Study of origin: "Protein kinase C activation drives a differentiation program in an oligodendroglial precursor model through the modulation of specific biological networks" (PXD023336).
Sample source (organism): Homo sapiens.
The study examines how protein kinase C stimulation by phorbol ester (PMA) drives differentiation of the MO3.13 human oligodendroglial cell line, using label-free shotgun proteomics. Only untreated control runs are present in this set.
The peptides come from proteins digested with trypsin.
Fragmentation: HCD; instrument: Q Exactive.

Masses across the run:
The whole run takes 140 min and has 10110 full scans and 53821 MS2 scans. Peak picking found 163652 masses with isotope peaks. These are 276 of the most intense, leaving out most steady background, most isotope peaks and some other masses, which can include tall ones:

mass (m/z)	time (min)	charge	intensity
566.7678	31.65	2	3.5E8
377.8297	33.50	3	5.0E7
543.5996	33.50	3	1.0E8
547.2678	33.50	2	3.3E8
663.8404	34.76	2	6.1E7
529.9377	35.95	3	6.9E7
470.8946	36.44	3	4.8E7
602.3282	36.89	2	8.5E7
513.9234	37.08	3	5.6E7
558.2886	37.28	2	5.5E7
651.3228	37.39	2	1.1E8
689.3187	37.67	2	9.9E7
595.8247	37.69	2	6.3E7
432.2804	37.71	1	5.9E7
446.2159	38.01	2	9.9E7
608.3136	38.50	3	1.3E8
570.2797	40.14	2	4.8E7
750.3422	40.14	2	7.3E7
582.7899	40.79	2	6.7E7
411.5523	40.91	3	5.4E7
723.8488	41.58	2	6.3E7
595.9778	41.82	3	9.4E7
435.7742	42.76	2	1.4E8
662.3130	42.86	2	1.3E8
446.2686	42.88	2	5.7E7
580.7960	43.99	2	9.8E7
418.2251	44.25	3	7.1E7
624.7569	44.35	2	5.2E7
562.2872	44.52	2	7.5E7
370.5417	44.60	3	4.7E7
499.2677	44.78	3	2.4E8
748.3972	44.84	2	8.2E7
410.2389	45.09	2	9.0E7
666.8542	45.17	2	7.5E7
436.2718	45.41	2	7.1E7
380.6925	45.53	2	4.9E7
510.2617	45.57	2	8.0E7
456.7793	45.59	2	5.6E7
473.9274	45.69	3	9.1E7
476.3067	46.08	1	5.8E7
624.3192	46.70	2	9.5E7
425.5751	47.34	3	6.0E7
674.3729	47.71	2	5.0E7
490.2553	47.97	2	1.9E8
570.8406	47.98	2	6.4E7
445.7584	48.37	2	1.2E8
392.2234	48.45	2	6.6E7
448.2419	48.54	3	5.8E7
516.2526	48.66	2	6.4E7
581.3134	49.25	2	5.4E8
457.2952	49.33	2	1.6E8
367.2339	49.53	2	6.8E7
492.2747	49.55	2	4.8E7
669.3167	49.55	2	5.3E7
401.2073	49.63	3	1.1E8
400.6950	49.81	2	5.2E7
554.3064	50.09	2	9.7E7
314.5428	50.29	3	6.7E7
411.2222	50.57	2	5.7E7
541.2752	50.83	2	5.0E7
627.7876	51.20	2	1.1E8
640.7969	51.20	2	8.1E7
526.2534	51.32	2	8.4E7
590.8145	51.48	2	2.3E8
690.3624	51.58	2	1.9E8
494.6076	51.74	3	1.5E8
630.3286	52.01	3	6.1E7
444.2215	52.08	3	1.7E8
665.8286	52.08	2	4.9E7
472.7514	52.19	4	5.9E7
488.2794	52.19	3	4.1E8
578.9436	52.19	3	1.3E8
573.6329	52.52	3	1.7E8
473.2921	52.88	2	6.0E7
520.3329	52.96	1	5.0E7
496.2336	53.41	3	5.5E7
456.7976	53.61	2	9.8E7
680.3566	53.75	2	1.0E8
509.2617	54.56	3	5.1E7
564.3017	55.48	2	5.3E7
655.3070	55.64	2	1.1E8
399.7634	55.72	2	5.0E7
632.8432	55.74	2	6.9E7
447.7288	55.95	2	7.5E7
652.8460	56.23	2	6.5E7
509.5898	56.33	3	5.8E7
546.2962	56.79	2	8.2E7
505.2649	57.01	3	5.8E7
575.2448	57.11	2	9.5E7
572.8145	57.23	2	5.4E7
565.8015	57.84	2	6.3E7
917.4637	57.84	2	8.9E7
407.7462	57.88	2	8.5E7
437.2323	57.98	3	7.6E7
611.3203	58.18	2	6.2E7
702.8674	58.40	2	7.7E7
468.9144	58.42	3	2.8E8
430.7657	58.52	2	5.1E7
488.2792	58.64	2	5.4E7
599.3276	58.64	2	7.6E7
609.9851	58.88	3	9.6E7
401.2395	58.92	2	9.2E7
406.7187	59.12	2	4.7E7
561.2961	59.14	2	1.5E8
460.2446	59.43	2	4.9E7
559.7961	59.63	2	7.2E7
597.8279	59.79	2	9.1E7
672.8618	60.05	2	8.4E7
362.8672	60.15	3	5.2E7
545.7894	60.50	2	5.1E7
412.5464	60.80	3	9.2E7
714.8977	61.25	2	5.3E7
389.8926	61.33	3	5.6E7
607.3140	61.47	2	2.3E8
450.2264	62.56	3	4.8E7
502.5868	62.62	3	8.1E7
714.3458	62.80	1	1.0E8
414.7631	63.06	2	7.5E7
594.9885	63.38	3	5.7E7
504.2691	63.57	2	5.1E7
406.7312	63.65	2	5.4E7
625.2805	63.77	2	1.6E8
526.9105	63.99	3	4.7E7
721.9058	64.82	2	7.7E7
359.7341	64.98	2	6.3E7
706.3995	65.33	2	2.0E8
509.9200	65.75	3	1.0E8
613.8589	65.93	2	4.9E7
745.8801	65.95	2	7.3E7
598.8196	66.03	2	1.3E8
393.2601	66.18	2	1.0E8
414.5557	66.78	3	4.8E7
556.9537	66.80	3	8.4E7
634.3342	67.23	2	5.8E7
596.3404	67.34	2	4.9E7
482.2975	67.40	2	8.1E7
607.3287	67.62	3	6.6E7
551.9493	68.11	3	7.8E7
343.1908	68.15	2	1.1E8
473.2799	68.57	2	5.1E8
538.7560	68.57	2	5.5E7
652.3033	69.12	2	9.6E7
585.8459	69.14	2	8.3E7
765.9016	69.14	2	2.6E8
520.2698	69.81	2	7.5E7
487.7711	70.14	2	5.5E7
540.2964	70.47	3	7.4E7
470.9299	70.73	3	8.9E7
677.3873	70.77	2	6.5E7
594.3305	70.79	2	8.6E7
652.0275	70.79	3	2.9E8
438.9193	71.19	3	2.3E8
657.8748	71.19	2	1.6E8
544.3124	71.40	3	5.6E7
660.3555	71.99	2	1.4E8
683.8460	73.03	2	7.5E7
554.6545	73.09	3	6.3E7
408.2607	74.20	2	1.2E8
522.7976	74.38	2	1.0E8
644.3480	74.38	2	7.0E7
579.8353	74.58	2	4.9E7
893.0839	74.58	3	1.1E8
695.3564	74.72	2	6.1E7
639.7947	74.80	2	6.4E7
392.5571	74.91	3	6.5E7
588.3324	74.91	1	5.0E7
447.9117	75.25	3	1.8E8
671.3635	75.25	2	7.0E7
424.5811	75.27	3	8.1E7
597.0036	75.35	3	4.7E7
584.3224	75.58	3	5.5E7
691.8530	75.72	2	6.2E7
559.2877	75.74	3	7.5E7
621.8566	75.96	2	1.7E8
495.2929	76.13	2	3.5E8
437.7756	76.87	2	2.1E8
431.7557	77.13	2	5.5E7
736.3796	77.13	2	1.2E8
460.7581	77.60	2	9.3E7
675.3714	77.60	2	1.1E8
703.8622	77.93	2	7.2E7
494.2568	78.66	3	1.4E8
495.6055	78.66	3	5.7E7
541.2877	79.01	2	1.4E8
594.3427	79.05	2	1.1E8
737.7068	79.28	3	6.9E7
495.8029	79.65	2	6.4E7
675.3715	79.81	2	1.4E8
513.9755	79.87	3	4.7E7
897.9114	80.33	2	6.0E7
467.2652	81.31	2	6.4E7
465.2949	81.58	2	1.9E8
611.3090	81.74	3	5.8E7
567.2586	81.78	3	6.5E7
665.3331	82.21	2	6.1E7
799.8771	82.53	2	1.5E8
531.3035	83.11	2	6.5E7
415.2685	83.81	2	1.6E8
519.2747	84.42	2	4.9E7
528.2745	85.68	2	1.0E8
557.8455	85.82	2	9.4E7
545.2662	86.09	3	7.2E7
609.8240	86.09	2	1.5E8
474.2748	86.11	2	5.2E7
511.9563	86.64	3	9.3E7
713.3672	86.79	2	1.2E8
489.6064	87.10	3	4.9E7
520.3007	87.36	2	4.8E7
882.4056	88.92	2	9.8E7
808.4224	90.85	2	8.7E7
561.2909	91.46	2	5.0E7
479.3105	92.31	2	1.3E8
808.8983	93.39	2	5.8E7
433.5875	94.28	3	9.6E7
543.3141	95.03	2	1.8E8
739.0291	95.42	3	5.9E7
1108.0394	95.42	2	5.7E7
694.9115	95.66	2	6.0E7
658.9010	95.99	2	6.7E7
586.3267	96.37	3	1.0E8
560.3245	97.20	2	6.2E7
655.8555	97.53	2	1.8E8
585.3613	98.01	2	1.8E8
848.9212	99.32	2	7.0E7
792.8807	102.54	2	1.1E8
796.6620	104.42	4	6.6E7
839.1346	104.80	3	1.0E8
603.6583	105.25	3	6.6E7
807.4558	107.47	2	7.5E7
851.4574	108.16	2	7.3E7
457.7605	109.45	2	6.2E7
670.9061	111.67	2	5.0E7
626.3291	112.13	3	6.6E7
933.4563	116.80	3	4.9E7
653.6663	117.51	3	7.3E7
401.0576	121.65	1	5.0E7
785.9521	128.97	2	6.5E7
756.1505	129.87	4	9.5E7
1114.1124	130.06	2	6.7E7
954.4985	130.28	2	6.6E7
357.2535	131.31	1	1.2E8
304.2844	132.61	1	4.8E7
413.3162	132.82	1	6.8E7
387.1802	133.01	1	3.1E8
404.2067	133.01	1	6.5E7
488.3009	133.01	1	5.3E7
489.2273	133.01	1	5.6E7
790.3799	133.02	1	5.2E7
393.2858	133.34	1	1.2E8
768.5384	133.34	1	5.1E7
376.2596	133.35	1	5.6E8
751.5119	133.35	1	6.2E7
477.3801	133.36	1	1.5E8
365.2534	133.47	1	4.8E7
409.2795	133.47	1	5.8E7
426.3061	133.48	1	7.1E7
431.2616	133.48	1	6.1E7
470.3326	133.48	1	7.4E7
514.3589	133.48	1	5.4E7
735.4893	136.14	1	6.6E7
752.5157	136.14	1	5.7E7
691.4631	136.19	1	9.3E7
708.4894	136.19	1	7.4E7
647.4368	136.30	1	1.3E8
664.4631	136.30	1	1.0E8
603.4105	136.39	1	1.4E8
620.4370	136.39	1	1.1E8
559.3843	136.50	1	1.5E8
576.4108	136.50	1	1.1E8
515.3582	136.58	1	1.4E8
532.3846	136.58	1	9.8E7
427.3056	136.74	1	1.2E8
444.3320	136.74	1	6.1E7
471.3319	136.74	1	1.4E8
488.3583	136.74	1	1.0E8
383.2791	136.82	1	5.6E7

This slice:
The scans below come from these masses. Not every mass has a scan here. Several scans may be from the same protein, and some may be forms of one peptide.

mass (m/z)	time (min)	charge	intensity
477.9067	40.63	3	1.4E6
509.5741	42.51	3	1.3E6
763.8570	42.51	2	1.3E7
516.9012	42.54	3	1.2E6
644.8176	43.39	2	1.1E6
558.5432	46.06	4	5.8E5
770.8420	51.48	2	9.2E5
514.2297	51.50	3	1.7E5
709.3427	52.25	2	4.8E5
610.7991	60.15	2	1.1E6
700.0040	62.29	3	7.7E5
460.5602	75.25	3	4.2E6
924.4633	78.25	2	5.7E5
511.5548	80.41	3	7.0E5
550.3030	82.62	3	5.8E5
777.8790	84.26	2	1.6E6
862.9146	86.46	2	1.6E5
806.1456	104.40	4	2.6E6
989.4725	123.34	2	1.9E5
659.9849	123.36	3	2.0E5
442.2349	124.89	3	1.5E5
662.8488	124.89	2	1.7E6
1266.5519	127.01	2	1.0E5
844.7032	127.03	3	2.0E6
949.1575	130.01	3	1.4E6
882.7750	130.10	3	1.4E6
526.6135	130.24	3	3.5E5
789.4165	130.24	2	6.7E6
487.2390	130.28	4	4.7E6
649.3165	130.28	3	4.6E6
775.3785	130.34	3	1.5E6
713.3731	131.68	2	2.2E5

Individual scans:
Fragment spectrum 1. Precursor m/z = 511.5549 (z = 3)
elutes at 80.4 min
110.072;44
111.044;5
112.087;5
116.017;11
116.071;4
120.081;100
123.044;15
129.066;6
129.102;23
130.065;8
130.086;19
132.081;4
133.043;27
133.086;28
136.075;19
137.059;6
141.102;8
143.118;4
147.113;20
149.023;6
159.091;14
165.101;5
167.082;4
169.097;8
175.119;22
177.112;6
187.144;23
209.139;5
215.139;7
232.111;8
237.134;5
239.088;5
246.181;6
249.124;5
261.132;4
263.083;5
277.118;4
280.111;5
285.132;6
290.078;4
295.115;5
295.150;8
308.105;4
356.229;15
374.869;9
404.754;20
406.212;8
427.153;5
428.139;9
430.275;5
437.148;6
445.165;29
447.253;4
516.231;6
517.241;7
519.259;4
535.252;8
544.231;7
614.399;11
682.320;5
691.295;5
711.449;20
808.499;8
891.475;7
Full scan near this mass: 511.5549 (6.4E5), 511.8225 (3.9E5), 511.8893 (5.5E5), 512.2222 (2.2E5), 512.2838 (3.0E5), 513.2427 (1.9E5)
What each peak is: y1+ +K 147.113, y2+ +V 246.181, y3+ +C[Carbamidomethyl] 406.212, y4+ +E 535.252, y5+ +F 682.320, b2+ +C[Carbamidomethyl]F 308.105, b3+ +H 445.165, b4+ +V 544.231, b5+ +F 691.295, y1-H2O+ 129.102, y1-NH3+ 130.086, y4-H2O+ 517.241, b3-H2O+ 427.153, a1+ 133.043, a2+ 280.111, int HV-CO 209.139, int HV 237.134, int FE-CO 249.124, int FE 277.118, int FH 285.132, int EC[Carbamidomethyl] 290.078, int C[Carbamidomethyl]FE 437.148, Imm-H 110.072, Imm-F 120.081
Rank 1: C[Carbamidomethyl]FHVFC[Carbamidomethyl]FEC[Carbamidomethyl]VK
How sure: 0.99
Source protein: E3 ubiquitin-protein ligase BRE1A (RNF20, Q5VTR2)

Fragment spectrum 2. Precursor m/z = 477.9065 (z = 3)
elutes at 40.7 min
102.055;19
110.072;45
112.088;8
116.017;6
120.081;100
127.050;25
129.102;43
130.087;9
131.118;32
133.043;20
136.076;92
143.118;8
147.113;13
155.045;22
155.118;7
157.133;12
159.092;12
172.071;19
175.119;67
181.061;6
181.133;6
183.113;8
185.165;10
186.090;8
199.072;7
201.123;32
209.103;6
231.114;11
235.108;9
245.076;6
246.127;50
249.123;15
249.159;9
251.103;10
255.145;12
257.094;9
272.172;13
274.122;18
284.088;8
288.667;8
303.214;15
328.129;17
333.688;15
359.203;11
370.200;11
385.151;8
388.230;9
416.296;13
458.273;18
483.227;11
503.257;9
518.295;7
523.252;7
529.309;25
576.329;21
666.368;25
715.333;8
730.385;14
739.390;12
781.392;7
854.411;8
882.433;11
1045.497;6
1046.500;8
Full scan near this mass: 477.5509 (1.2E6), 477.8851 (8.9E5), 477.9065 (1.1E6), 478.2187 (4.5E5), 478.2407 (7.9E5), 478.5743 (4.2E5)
What each peak is: y1+ +R 175.119, y2+ +P 272.172, y3+ +S 359.203, y4+ +V 458.273, y5+ +A 529.309, y6+ +H 666.368, y6++ 333.688, y7+ +D 781.392, y9+ +YT 1045.497, y9++ 523.252, b2+ +LC[Carbamidomethyl] 274.122, y2-NH3+ 255.145, a2+ 246.127, Imm-H 110.072, Imm-R-NH3 112.088, Imm-C(cam) 133.043, Imm-Y 136.076, y9+ M+1 1046.500
Rank 1: LC[Carbamidomethyl]IYTDHAVSPR
How sure: 0.99
Source protein: G1/S-specific cyclin-D3 (CCND3, P30281)

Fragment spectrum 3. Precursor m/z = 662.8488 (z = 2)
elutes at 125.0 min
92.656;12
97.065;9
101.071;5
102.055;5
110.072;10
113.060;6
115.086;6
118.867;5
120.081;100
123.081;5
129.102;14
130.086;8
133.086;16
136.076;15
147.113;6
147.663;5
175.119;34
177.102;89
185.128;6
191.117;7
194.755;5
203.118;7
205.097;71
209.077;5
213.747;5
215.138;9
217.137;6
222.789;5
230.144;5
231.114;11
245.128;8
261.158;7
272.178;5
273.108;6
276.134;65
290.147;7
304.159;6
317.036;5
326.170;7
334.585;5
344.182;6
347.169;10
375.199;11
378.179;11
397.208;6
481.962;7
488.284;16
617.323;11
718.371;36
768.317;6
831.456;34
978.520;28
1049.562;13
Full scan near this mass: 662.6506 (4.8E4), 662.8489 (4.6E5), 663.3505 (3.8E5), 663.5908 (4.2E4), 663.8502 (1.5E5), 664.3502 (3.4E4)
What each peak is: y1+ +R 175.119, y2+ +E 304.159, y3+ +A 375.199, y4+ +L 488.284, y5+ +E 617.323, y6+ +T 718.371, y7+ +L 831.456, y8+ +F 978.520, y9+ +A 1049.562, b2+ +GF 205.097, b3+ +A 276.134, b4+ +A 347.169, a2+ 177.102, int LA 185.128, int LT 215.138, int FL 261.158, int FAA 290.147, int LTE-H2O 326.170, int LTE 344.182, Imm-E 102.055, Imm-F 120.081
Rank 1: GFAAFLTELAER
How sure: 0.99
Source protein: Condensin complex subunit 1 (NCAPD2, Q15021)

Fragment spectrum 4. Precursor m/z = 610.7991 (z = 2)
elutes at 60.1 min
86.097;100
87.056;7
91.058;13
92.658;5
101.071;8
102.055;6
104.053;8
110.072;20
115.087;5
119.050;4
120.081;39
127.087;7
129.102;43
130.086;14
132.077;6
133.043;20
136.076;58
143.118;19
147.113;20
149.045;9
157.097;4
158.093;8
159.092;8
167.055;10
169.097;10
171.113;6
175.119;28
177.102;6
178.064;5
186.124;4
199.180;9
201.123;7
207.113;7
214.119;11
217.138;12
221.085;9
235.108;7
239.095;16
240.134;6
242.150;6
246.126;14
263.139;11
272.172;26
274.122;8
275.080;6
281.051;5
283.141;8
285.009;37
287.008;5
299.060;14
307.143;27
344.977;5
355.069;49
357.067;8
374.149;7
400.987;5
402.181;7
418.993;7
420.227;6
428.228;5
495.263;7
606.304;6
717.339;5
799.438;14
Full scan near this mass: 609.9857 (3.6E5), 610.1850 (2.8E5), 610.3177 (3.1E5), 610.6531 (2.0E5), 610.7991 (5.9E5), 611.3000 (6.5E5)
What each peak is: y1+ +K 147.113, y2+ +C[Carbamidomethyl] 307.143, y3+ +I 420.227, y4+ +W 606.304, b2+ +VN 214.119, b3+ +C[Carbamidomethyl] 374.149, y1-H2O+ 129.102, y1-NH3+ 130.086, y5-NH3+ 717.339, a2+ 186.124, int C[Carbamidomethyl]IQ 402.181, int IQW 428.228, Imm-L/I 86.097, Imm-N 87.056, Imm-Q 101.071, Imm-C(cam) 133.043, Imm-W 159.092
Rank 1: VNC[Carbamidomethyl]IQWIC[Carbamidomethyl]K
How sure: 0.99
Source protein: Elongator complex protein 2 (ELP2, Q6IA86)

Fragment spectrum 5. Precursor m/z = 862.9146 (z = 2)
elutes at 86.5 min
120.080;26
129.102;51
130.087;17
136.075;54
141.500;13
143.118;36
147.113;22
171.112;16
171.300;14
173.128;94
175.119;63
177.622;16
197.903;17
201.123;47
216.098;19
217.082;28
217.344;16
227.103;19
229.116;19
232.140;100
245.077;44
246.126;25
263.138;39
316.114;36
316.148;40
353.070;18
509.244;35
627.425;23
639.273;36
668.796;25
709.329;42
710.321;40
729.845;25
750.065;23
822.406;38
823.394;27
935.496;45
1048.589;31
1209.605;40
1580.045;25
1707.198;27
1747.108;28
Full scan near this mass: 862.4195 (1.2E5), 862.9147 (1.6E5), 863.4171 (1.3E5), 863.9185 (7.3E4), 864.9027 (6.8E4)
What each peak is: y1+ +R 175.119, y2+ +G 232.140, y4+ +YN 509.244, y6+ +AE 709.329, y7+ +L 822.406, y8+ +L 935.496, y9+ +L 1048.589, b2+ +TV 201.123, b3+ +D 316.148, a2+ 173.128, int DE-CO 217.082, int DE 245.077, int DEA 316.114, Imm-Y 136.075
Rank 1: TVDEAC[Carbamidomethyl]LLLAEYNGR selected as M+1
How sure: 0.20
Alternative assignments: TVDEAC[Carbamidomethyl]LLLAEYN[Deamidated]GR [0.05]
Source protein: Regulation of nuclear pre-mRNA domain-containing protein 1B (RPRD1B, Q9NQG5), if the peptide is right

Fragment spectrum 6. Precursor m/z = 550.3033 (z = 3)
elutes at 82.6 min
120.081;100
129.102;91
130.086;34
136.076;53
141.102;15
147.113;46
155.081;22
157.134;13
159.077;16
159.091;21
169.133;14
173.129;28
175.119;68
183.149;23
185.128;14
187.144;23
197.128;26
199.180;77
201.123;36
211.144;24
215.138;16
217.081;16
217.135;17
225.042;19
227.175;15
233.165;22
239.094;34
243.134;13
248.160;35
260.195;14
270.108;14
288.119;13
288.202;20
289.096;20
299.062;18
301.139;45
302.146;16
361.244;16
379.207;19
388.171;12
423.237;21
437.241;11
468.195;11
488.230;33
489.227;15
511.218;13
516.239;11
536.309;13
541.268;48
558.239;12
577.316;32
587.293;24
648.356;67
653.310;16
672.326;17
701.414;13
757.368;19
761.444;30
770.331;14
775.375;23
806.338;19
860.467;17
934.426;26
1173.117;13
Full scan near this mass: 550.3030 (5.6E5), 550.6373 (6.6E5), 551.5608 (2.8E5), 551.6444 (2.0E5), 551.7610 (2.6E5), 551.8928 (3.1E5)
What each peak is: y1+ +K 147.113, y2+ +T 248.160, y3+ +L 361.244, y5+ +SE 577.316, y6+ +A 648.356, y7+ +L 761.444, b5+ 488.230, b6+ +V 587.293, b8+ +TS 775.375, y1-H2O+ 129.102, y1-NH3+ 130.086, b3-H2O++ 120.081, b8-H2O+ 757.368, int ASE-H2O 270.108, int ASE 288.119, int AGC[Carbamidomethyl] 289.096
Rank 1: KAGC[Carbamidomethyl]AVTSLLASELTK
How sure: 0.99
Source protein: Protein diaphanous homolog 1 (DIAPH1, O60610)

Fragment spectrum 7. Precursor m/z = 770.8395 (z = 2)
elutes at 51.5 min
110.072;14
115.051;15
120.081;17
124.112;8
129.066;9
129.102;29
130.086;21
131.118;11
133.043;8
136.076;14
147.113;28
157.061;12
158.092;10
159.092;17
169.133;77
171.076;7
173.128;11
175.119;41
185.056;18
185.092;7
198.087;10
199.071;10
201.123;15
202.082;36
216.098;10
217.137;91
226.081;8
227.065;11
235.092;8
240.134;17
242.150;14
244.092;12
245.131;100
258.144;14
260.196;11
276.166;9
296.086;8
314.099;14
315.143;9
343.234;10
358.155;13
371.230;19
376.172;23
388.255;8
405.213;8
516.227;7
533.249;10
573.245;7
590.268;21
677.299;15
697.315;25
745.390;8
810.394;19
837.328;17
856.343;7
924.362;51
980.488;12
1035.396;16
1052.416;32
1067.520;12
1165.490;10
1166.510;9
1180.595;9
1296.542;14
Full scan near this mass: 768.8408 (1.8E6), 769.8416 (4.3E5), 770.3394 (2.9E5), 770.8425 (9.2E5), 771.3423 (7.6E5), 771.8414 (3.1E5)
What each peak is: y1+ +R 175.119, y4+ +PTC[Carbamidomethyl] 533.249, y5+ +G 590.268, y6+ +S 677.299, y7+ +C[Carbamidomethyl] 837.328, y8+ +S 924.362, y9+ +Q 1052.416, y10+ +L 1165.490, y11+ +M 1296.542, b2+ +LM 245.131, b3+ +M 376.172, y1-NH3+ 158.092, y4-NH3+ 516.227, y5-NH3+ 573.245, y9-NH3+ 1035.396, b3-H2O+ 358.155, a2+ 217.137, int QS-H2O 198.087, int QS 216.098, int LQ 242.150, Imm-C(cam) 133.043
Rank 1: LMMLQSC[Carbamidomethyl]SGPTC[Carbamidomethyl]R
How sure: 0.99
Source protein: N-acetylglucosamine-6-sulfatase (GNS, P15586)

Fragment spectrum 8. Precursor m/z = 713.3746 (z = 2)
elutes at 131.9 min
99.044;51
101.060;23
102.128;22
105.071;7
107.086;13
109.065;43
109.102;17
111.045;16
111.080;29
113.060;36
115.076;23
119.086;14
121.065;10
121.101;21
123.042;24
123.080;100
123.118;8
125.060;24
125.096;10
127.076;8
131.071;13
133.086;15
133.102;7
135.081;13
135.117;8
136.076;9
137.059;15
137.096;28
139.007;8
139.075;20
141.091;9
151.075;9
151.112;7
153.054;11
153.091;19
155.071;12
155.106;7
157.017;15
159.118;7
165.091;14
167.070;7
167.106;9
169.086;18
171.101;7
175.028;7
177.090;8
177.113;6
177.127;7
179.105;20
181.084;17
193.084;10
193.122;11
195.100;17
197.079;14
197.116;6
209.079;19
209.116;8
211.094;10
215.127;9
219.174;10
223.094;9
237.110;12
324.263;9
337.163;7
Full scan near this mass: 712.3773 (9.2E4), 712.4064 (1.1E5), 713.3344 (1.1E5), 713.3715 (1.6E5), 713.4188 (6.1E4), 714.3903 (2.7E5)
What each peak is: no assignments
Rank 1: no reliable match

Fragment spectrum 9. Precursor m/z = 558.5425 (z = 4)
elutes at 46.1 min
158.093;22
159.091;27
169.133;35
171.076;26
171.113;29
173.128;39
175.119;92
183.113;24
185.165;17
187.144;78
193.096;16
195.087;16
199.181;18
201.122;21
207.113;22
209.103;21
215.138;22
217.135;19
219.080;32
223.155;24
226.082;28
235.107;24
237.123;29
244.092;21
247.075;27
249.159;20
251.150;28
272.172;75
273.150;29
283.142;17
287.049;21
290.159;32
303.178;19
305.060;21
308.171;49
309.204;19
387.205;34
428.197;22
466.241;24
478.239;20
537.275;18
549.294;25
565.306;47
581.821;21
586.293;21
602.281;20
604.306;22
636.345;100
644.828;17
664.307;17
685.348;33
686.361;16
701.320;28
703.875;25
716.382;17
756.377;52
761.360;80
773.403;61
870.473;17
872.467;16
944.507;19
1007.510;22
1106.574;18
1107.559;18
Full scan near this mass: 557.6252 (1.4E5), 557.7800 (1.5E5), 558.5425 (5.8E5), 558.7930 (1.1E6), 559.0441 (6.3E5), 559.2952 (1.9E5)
What each peak is: y1+ +R 175.119, y2+ +Q 303.178, y3+ +Y 466.241, y4+ +V 565.306, y5+ +A 636.345, y6+ +H 773.403, y6++ 387.205, y7+ +V 872.467, y9+ +YA 1106.574, y16+++ 604.306, b2+ +AV 171.113, b3+ +H 308.171, b12++ 644.828, y1-NH3+ 158.093, y6-NH3+ 756.377, b3-H2O+ 290.159, b11-H2O+ 1107.559
Rank 1: AVHLQGHEGPVYAVHAVYQR
How sure: 0.99
Source protein: Elongator complex protein 2 (ELP2, Q6IA86)

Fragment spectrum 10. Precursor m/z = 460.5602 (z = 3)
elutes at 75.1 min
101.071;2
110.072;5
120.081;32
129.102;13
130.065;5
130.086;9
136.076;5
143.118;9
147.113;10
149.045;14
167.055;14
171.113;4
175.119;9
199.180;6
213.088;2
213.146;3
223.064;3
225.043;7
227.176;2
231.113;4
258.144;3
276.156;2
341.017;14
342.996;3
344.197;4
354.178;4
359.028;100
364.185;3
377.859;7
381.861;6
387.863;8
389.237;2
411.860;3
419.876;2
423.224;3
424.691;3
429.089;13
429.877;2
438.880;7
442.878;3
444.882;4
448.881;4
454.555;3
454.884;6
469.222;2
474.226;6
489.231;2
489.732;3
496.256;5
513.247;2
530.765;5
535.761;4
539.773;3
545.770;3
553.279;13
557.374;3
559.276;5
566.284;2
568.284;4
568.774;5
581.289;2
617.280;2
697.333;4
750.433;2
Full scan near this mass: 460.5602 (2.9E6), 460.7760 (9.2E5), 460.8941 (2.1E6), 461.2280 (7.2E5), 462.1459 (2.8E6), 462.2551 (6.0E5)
What each peak is: y1+ +K 147.113, b2+ +KE 258.144, b10++ 617.280, y1-H2O+ 129.102, y1-NH3+ 130.086, y7-NH3++ 424.691, precursor-H2O+++ 454.555, precursor-NH3+++ 454.884
Rank 1: KEEKNMEVNMK
How sure: 0.60
Source protein: ATP-dependent RNA helicase DHX29 (DHX29, Q7Z478), if the peptide is right

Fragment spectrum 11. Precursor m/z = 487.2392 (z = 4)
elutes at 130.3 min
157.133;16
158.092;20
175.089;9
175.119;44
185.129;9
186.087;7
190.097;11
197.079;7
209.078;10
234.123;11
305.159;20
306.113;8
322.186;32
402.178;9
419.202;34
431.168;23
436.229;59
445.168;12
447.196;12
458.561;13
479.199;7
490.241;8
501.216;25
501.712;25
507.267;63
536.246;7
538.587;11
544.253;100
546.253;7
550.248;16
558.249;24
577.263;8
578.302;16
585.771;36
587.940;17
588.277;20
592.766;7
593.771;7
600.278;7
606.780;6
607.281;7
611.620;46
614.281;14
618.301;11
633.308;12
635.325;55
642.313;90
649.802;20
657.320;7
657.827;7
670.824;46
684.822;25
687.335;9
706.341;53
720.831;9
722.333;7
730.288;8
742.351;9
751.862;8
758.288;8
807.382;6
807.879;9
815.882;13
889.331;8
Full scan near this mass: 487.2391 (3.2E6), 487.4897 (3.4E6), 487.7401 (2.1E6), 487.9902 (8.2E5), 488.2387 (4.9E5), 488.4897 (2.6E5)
What each peak is: y1+ +R 175.119, y2+ +F 322.186, y3+ +N 436.229, y4+ +A 507.267, y5+ +A 578.302, y6+ +G 635.325, y13++ 751.862, y14++ +Q 815.882, b2+ +LA 185.129, b6+ 758.288, b7+ +M 889.331, y1-NH3+ 158.092, y2-NH3+ 305.159, y3-NH3+ 419.202, y4-NH3+ 490.241, y6-NH3+ 618.301, y14-NH3++ 807.382, a2+ 157.133, a6+ 730.288, y14-NH3++ M+1 807.879
Rank 1: LAMQEFMILPVGAANFR + a calcium ion in place of two protons (+37.947 Da) (site open)
How sure: 0.90
Source protein: Alpha-enolase (ENO1, P06733)

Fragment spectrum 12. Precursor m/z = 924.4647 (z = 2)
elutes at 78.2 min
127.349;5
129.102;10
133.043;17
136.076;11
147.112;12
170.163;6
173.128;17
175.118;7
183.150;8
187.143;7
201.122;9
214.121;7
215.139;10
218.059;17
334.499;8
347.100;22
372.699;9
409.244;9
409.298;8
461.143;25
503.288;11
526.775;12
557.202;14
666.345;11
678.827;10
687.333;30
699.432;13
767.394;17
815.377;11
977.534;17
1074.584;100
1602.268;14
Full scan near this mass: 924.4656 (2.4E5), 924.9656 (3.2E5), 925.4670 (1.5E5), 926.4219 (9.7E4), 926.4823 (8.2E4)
What each peak is: y1+ +K 147.112, y4+ +DQL 503.288, y5+ +Y 666.345, y6+ +T 767.394, y8+ +PL 977.534, y9+ +P 1074.584, b2+ +TV 201.122, y1-H2O+ 129.102, a2+ 173.128, int LT-CO 187.143, int LT 215.139, int C[Carbamidomethyl]G 218.059, int C[Carbamidomethyl]GE 347.100, int PPLT 409.244, int C[Carbamidomethyl]GEN 461.143, int PPLTYD 687.333, Imm-C(cam) 133.043, Imm-Y 136.076
Rank 1: TVC[Carbamidomethyl]GENLPPLTYDQLK
How sure: 0.90
Source protein: Lanosterol 14-alpha demethylase (CYP51A1, Q16850)

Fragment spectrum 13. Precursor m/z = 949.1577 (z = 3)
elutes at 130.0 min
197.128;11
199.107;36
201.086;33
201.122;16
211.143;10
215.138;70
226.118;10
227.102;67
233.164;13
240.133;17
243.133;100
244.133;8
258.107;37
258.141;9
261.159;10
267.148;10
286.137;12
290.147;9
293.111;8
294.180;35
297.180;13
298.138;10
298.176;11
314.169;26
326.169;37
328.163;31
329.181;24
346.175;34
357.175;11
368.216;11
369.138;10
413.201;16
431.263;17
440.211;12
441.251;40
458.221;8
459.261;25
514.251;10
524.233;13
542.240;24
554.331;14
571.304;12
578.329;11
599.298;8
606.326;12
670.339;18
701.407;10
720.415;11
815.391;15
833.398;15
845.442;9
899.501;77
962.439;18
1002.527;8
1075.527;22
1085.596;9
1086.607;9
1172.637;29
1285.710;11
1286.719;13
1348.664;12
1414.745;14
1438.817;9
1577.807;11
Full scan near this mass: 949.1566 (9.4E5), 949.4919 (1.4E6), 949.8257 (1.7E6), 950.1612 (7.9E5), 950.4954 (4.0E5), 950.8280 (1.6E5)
What each peak is: y2+ +FK 294.180, y3+ +F 441.251, y4+ +L 554.331, y5+ +F 701.407, y7+ +PT 899.501, y9+ +SV 1085.596, y10+ +S 1172.637, y11+ +I 1285.710, y12+ +E 1414.745, y13+ +Y 1577.807, b2+ +LE 243.133, b3+ +A 314.169, b6+ +EGV 599.298, y17-NH3++ 1002.527, a2+ 215.138, a6+ 571.304, int AEG 258.107, int EGV 286.137, int VPT 298.176, int VPE 326.169, int PTF-H2O 328.163, int PTF 346.175, int AEGV 357.175, int PEVS 413.201, int PTFL 459.261, int PEVSE 542.240, int PTFLF 606.326, int PEVSEK 670.339, y9+ M+1 1086.607, y11+ M+1 1286.719
Rank 1: LEAEGVPEVSEKYEISSVPTFLFFK
How sure: 0.99
Source protein: Glutaredoxin-3 (GLRX3, O76003)

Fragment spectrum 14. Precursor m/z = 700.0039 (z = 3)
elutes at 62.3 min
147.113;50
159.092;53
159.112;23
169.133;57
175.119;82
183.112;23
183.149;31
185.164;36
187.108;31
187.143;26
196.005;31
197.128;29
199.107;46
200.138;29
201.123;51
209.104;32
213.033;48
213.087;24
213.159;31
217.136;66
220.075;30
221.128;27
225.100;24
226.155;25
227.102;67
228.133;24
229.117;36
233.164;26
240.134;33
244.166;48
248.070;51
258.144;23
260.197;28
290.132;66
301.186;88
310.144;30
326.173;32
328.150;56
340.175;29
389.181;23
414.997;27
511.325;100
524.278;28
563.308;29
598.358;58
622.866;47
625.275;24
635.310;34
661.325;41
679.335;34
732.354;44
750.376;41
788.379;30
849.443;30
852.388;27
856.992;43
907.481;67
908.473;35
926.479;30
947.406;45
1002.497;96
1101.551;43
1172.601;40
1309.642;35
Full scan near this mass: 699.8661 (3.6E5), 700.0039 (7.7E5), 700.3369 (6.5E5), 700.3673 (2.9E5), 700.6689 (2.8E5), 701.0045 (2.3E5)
What each peak is: y1+ +K 147.113, y2+ +P 244.166, y3+ +G 301.186, y5+ +PI 511.325, y6+ +S 598.358, y10+ 1002.497, y11+ +V 1101.551, y12+ +A 1172.601, y13+ +H 1309.642, b2+ +SC[Carbamidomethyl] 248.070, y2-H2O+ 226.155, a2+ 220.075, int AVG 228.133, int PET 328.150
Rank 1: SC[Carbamidomethyl]PETLTHAVGMSESPIGPK
How sure: 0.99
Source protein: Tensin-3 (TNS3, Q68CZ2)

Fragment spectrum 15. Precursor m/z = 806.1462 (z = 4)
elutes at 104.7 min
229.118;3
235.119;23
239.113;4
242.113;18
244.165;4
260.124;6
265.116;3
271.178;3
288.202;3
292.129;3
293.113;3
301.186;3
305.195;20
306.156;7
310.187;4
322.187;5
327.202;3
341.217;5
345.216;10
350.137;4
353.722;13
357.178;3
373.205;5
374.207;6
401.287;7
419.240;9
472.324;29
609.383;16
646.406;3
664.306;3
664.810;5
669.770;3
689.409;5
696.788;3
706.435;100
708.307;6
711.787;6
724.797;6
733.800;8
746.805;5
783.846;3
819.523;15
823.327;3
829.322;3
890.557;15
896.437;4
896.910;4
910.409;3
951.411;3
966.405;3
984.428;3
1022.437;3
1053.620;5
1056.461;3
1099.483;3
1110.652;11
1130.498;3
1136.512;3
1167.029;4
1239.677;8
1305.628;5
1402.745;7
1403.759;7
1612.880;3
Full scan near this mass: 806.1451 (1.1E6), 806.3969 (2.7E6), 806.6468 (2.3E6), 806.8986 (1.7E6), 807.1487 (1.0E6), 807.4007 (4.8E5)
What each peak is: no assignments
Rank 1: unidentified

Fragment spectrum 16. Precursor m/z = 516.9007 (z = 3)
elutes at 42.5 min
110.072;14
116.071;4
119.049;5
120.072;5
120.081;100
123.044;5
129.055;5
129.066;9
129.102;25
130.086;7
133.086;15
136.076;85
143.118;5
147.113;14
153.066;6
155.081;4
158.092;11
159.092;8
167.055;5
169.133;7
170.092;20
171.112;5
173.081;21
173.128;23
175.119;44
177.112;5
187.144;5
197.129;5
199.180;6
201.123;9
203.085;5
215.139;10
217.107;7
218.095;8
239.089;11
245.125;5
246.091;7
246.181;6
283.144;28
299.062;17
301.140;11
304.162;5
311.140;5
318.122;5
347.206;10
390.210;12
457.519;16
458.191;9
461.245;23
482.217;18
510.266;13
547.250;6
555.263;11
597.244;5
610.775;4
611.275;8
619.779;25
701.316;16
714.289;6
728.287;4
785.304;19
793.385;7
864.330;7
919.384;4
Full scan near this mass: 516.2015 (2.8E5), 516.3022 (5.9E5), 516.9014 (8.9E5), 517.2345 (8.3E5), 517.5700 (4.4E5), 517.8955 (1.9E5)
What each peak is: y1+ +R 175.119, y4+ +GAS 390.210, y5+ +A 461.245, y12++ 619.779, y13++ +Y 701.316, b2+ +FY 311.140, y1-NH3+ 158.092, y2-NH3+ 245.125, y12-H2O++ 610.775, y12-NH3++ 611.275, a2+ 283.144, int AG 129.066, int VA-CO 143.118, int GP 155.081, int PV-CO 169.133, int VA 171.112, int PV 197.129, int MN-CO 218.095, int MN 246.091, Imm-F 120.081, Imm-Y 136.076
Rank 1: FYEQMNGPVAGASR plus a sodium ion in place of a proton (+21.982 Da), site not determined
How sure: 0.40
Source protein: Elongation factor 1-delta (EEF1D, P29692), if the peptide is right

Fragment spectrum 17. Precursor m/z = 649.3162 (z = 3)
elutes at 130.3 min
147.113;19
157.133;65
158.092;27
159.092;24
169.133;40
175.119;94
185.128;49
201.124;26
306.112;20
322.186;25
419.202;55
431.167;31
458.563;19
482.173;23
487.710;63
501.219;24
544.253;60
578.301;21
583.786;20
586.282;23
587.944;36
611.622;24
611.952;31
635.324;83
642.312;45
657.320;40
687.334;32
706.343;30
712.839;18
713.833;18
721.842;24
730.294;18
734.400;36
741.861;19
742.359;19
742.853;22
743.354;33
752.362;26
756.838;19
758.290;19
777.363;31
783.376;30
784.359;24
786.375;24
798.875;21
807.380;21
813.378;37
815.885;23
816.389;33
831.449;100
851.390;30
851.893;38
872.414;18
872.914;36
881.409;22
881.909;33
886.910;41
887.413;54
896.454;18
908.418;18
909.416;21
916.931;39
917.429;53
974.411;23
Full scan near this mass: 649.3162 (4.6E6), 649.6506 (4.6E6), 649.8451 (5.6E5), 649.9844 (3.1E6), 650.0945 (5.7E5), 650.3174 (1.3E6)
The same neutral mass as scan 11, at another charge and at about the same time. Recurring here: scan 11's b2+, b6+, y1+, y2+, y5+, y6+ and y14++.
What each peak is: y1+ +R 175.119, y2+ +F 322.186, y5+ +AAN 578.301, y6+ +G 635.324, y7+ +V 734.400, y8+ +P 831.449, y14++ 815.885, y15++ +M 881.409, y15+++ 587.944, y16++ +A 916.931, y16+++ 611.622, b2+ +LA 185.128, b6+ 758.290, y1-NH3+ 158.092, y3-NH3+ 419.202, y13-H2O++ 742.853, y13-NH3++ 743.354, y14-NH3++ 807.380, y15-H2O++ 872.414, y16-NH3++ 908.418, a2+ 157.133, a6+ 730.294, y16+++ M+1 611.952, y14++ M+1 816.389, y15-H2O++ M+1 872.914, y15++ M+1 881.909, y16++ M+1 917.429
Rank 1: LAMQEFMILPVGAANFR and a calcium ion in place of two protons (+37.947 Da), position not fixed by the fragments
How sure: 0.90
Source protein: Alpha-enolase (ENO1, P06733)

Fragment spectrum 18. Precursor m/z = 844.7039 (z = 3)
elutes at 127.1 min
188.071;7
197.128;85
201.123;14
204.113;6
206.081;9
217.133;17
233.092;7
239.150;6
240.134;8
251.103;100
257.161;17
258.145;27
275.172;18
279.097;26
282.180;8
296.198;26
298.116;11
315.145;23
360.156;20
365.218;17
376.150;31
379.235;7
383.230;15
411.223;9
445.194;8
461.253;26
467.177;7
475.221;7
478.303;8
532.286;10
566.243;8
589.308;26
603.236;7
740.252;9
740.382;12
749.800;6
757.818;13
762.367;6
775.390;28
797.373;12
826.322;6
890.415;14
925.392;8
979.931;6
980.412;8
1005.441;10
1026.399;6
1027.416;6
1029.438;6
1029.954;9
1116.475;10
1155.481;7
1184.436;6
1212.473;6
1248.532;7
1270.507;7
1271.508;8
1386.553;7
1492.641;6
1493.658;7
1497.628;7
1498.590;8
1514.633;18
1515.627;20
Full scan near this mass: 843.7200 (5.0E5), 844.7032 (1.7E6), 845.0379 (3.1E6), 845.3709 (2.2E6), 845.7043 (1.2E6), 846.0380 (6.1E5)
What each peak is: y2+ +QK 275.172, y3+ +W 461.253, y4+ +A 532.286, y5+ +G 589.308, y6+ +W 775.390, y7+ +D 890.415, y8+ +D 1005.441, y10+ +D[Cation:Na]Q 1270.507, y12+ +PF 1514.633, y12++ 757.818, y17++ 1029.438, b2+ +DY 279.097, b3+ +P 376.150, b4+ +V 475.221, y2-H2O+ 257.161, y2-NH3+ 258.145, y9-NH3+ 1116.475, a2+ 251.103, int PV 197.128, int SI 201.123, int PVV 296.198, int WQ 315.145, int DPF 360.156, int PVVS 383.230, int SIED 445.194, int PFD[Cation:Na]QDD 740.252, y10+ M+1 1271.508, y12+ M+1 1515.627
Rank 1: DYPVVSIEDPFDQDDWGAWQK + a sodium ion in place of a proton (+21.982 Da) (site open)
How sure: 0.90
Source protein: Alpha-enolase (ENO1, P06733)

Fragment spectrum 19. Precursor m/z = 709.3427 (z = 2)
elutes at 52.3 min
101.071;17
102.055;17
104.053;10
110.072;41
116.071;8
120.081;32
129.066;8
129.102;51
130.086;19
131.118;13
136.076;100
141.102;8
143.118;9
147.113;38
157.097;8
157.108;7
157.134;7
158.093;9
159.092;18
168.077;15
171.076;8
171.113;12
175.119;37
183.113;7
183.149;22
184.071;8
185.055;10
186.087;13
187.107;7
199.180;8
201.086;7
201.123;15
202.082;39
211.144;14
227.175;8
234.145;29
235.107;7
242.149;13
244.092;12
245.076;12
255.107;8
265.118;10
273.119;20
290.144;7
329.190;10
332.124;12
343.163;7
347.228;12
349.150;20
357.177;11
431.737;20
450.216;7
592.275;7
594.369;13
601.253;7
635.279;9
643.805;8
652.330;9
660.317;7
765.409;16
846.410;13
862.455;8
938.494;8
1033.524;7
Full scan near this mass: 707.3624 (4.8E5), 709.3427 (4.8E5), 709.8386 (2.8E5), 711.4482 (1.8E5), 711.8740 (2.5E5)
What each peak is: y1+ +K 147.113, y2+ +S 234.145, y3+ +L 347.228, y10+ 938.494, b2+ +QG 186.087, b3+ +Y 349.150, y1-H2O+ 129.102, y1-NH3+ 130.086, b2-H2O+ 168.077, b3-NH3+ 332.124, a1+ 101.071, a2+ 158.093, int SGG-H2O 184.071, int SGG 202.082, int SGGA 273.119, Imm-M 104.053, Imm-Y 136.076
Rank 1: QGYMSGGAGYVLSK
How sure: 0.90
Source protein: Glycoprotein-N-acetylgalactosamine 3-beta-galactosyltransferase 1 (C1GALT1, Q9NS00)

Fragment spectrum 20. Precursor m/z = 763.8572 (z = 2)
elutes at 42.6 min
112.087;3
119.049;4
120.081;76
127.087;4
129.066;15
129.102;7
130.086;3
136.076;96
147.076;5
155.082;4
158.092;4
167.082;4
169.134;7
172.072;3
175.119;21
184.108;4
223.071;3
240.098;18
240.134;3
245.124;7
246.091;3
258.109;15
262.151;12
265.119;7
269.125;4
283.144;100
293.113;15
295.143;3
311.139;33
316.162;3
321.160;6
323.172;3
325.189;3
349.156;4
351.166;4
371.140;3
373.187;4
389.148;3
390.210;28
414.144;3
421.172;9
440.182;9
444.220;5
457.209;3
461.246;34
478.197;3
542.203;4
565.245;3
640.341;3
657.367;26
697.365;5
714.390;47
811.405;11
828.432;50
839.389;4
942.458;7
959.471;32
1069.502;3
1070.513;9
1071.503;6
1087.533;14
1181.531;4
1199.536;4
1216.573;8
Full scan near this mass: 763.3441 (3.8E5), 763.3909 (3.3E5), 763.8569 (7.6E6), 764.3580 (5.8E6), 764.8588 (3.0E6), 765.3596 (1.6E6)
What each peak is: y1+ +R 175.119, y2+ +S 262.151, y4+ +GA 390.210, y5+ +A 461.246, y7+ +PV 657.367, y8+ +G 714.390, y9+ +N 828.432, y10+ +M 959.471, y11+ +Q 1087.533, y12+ +E 1216.573, b2+ +FY 311.139, b3+ +E 440.182, y1-NH3+ 158.092, y2-NH3+ 245.124, y3-NH3+ 316.162, y4-NH3+ 373.187, y5-NH3+ 444.220, y7-NH3+ 640.341, y8-NH3+ 697.365, y9-NH3+ 811.405, y11-NH3+ 1070.513, a2+ 283.144, int GP-CO 127.087, int AG 129.066, int GP 155.082, int NG 172.072, int EQ-H2O 240.098, int MN 246.091, int EQ 258.109, int YE-CO 265.119, int NGP 269.125, int YE 293.113, int GPVA 325.189, int EQM-H2O 371.140, int EQM 389.148, int YEQ 421.172, Imm-R-NH3 112.087, Imm-F 120.081, Imm-Y 136.076
Rank 1: FYEQMNGPVAGASR
How sure: 0.99
Source protein: Elongation factor 1-delta (EEF1D, P29692)

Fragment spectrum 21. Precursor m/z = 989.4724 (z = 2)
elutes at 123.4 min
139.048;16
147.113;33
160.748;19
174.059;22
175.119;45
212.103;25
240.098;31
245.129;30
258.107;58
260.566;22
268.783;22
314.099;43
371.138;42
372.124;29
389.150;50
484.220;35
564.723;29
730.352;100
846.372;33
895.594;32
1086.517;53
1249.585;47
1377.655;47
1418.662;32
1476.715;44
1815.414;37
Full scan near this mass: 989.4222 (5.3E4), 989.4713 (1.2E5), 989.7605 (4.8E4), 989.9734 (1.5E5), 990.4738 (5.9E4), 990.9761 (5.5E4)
What each peak is: y1+ +R 175.119, y6+ 730.352, y9+ +LQD 1086.517, y10+ +Y 1249.585, y11+ +Q 1377.655, y12+ +V 1476.715, b2+ +QE 258.107, b3+ +M 389.150, b2-H2O+ 240.098, b3-H2O+ 371.138, b3-NH3+ 372.124, b4-H2O+ 484.220
Rank 1: QEMLVQYLQDAYSFSR
How sure: 0.99
Source protein: Condensin complex subunit 1 (NCAPD2, Q15021)

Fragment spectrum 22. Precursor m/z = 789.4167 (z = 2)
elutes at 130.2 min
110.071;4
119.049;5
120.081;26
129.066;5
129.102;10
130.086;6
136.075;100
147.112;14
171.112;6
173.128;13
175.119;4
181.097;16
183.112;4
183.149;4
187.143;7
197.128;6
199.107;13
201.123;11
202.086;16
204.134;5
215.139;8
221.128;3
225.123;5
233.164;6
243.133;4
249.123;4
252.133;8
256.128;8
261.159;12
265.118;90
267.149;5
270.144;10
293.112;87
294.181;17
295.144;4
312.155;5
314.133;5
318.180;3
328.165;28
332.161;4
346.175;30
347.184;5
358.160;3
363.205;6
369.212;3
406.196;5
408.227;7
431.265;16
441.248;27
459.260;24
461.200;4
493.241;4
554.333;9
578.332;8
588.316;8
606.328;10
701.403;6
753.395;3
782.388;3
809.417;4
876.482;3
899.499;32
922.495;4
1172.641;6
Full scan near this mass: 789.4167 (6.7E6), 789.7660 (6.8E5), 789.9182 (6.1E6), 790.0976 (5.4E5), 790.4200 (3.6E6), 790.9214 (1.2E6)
Against scan 13, the neutral mass is about 1267.63 Da lighter. The peaks in common include scan 13's y2+, y3+, y4+, y5+, y7+ and y10+. Shifted by that mass: scan 13's y12+ to 147.112 (y1+ here).
What each peak is: y1+ +K 147.112, y2+ +F 294.181, y3+ +F 441.248, y4+ +L 554.333, y5+ +F 701.403, y7+ +PT 899.499, y10+ +SSV 1172.641, b2+ +YE 293.112, b3+ +I 406.196, y1-H2O+ 129.102, y1-NH3+ 130.086, a2+ 265.118, int PT-CO 171.112, int IS-CO 173.128, int PT-H2O 181.097, int IS-H2O 183.112, int VP 197.128, int PT 199.107, int IS 201.123, int EI-CO 215.139, int TF-CO 221.128, int EI-H2O 225.123, int FL-CO 233.164, int EI 243.133, int TF 249.123, int FL 261.159, int FF-CO 267.149, int FF 295.144, int PTF-H2O 328.165, int PTF 346.175, int FLF 408.227, int PTFL 459.260, int PTFLF 606.328, int PTFLFF 753.395, Imm-F 120.081, Imm-Y 136.075
Rank 1: YEISSVPTFLFFK
How sure: 0.99
Source protein: Glutaredoxin-3 (GLRX3, O76003)

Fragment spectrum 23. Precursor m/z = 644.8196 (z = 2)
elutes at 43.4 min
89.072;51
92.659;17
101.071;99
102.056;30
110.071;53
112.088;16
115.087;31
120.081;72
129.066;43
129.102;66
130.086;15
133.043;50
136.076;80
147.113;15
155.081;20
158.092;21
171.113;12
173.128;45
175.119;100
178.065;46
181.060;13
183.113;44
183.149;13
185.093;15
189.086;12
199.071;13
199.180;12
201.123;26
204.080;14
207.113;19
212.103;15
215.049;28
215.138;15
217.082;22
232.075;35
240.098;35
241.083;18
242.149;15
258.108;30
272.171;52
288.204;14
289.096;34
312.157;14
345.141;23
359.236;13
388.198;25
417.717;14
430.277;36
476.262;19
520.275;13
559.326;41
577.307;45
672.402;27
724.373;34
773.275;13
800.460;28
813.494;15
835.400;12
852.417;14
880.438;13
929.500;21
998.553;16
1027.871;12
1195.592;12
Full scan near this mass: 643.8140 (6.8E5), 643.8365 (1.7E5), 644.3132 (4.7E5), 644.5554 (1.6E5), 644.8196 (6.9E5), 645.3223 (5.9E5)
What each peak is: y1+ +R 175.119, y2+ +L 288.204, y3+ +A 359.236, y4+ +A 430.277, y5+ +E 559.326, y6+ +I 672.402, y7+ +Q 800.460, y8+ +E 929.500, b2+ +AC[Carbamidomethyl] 232.075, y1-NH3+ 158.092, y9-H2O++ 520.275, a2+ 204.080, Imm-Q 101.071, Imm-E 102.056, Imm-R-NH3 112.088, Imm-C(cam) 133.043
Rank 1: AC[Carbamidomethyl]QEQIEAALR
How sure: 0.99
Source protein: G1/S-specific cyclin-D3 (CCND3, P30281)

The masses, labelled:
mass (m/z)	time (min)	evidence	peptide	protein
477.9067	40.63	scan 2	LC[Carbamidomethyl]IYTDHAVSPR	CCND3
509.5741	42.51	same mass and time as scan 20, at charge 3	FYEQMNGPVAGASR	EEF1D
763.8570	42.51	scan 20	FYEQMNGPVAGASR	EEF1D
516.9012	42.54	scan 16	FYEQMNGPVAGASR + a sodium ion in place of a proton (+21.982 Da) (site open) (only a guess)	EEF1D, if the peptide is right
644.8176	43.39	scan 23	AC[Carbamidomethyl]QEQIEAALR	CCND3
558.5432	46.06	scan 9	AVHLQGHEGPVYAVHAVYQR	ELP2
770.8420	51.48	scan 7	LMMLQSC[Carbamidomethyl]SGPTC[Carbamidomethyl]R	GNS
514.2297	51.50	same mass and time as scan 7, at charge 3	LMMLQSC[Carbamidomethyl]SGPTC[Carbamidomethyl]R	GNS
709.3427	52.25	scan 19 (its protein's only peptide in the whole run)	QGYMSGGAGYVLSK	C1GALT1 (rests on one peptide)
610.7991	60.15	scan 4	VNC[Carbamidomethyl]IQWIC[Carbamidomethyl]K	ELP2
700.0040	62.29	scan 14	SC[Carbamidomethyl]PETLTHAVGMSESPIGPK	TNS3
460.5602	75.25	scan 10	KEEKNMEVNMK (uncertain)	DHX29, if the peptide is right
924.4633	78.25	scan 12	TVC[Carbamidomethyl]GENLPPLTYDQLK	CYP51A1
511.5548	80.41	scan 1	C[Carbamidomethyl]FHVFC[Carbamidomethyl]FEC[Carbamidomethyl]VK	RNF20
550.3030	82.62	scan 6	KAGC[Carbamidomethyl]AVTSLLASELTK	DIAPH1
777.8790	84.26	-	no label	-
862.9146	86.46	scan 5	TVDEAC[Carbamidomethyl]LLLAEYNGR selected as M+1 (only a guess)	RPRD1B, if the peptide is right
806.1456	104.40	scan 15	no label	-
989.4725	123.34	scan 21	QEMLVQYLQDAYSFSR	NCAPD2
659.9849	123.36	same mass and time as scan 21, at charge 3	QEMLVQYLQDAYSFSR	NCAPD2
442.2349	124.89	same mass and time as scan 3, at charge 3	GFAAFLTELAER	NCAPD2
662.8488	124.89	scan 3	GFAAFLTELAER	NCAPD2
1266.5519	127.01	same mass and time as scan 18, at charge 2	DYPVVSIEDPFDQDDWGAWQK, carrying a sodium ion in place of a proton (+21.982 Da) at an undetermined site	ENO1
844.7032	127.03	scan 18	DYPVVSIEDPFDQDDWGAWQK and a sodium ion in place of a proton (+21.982 Da), position not fixed by the fragments	ENO1
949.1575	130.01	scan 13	LEAEGVPEVSEKYEISSVPTFLFFK	GLRX3
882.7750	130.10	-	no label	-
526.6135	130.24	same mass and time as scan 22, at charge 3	YEISSVPTFLFFK	GLRX3
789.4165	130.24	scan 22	YEISSVPTFLFFK	GLRX3
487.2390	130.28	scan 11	LAMQEFMILPVGAANFR + a calcium ion in place of two protons (+37.947 Da) (site open)	ENO1
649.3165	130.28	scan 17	LAMQEFMILPVGAANFR with a calcium ion in place of two protons (+37.947 Da); the site is not settled	ENO1
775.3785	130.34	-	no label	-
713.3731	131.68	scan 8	no label	-

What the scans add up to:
- Scans 2 and 23: 2 peptides of G1/S-specific cyclin-D3 (CCND3, P30281). These scans cover residues 124-135 and 242-252 of its 292 residues.
- Scans 3 and 21: 2 peptides of Condensin complex subunit 1 (NCAPD2, Q15021). These scans cover residues 299-310 and 617-632 of its 1401 residues.
- Scans 4 and 9: 2 peptides of Elongator complex protein 2 (ELP2, Q6IA86). These scans cover residues 61-69 and 100-119 of its 826 residues.
- Scans 11, 17 and 18: 2 peptides of Alpha-enolase (ENO1, P06733). These scans cover residues 163-179 and 286-306 of its 434 residues.
- Scans 13 and 22: 2 peptides of Glutaredoxin-3 (GLRX3, O76003). These scans cover residues 68-92 of its 335 residues.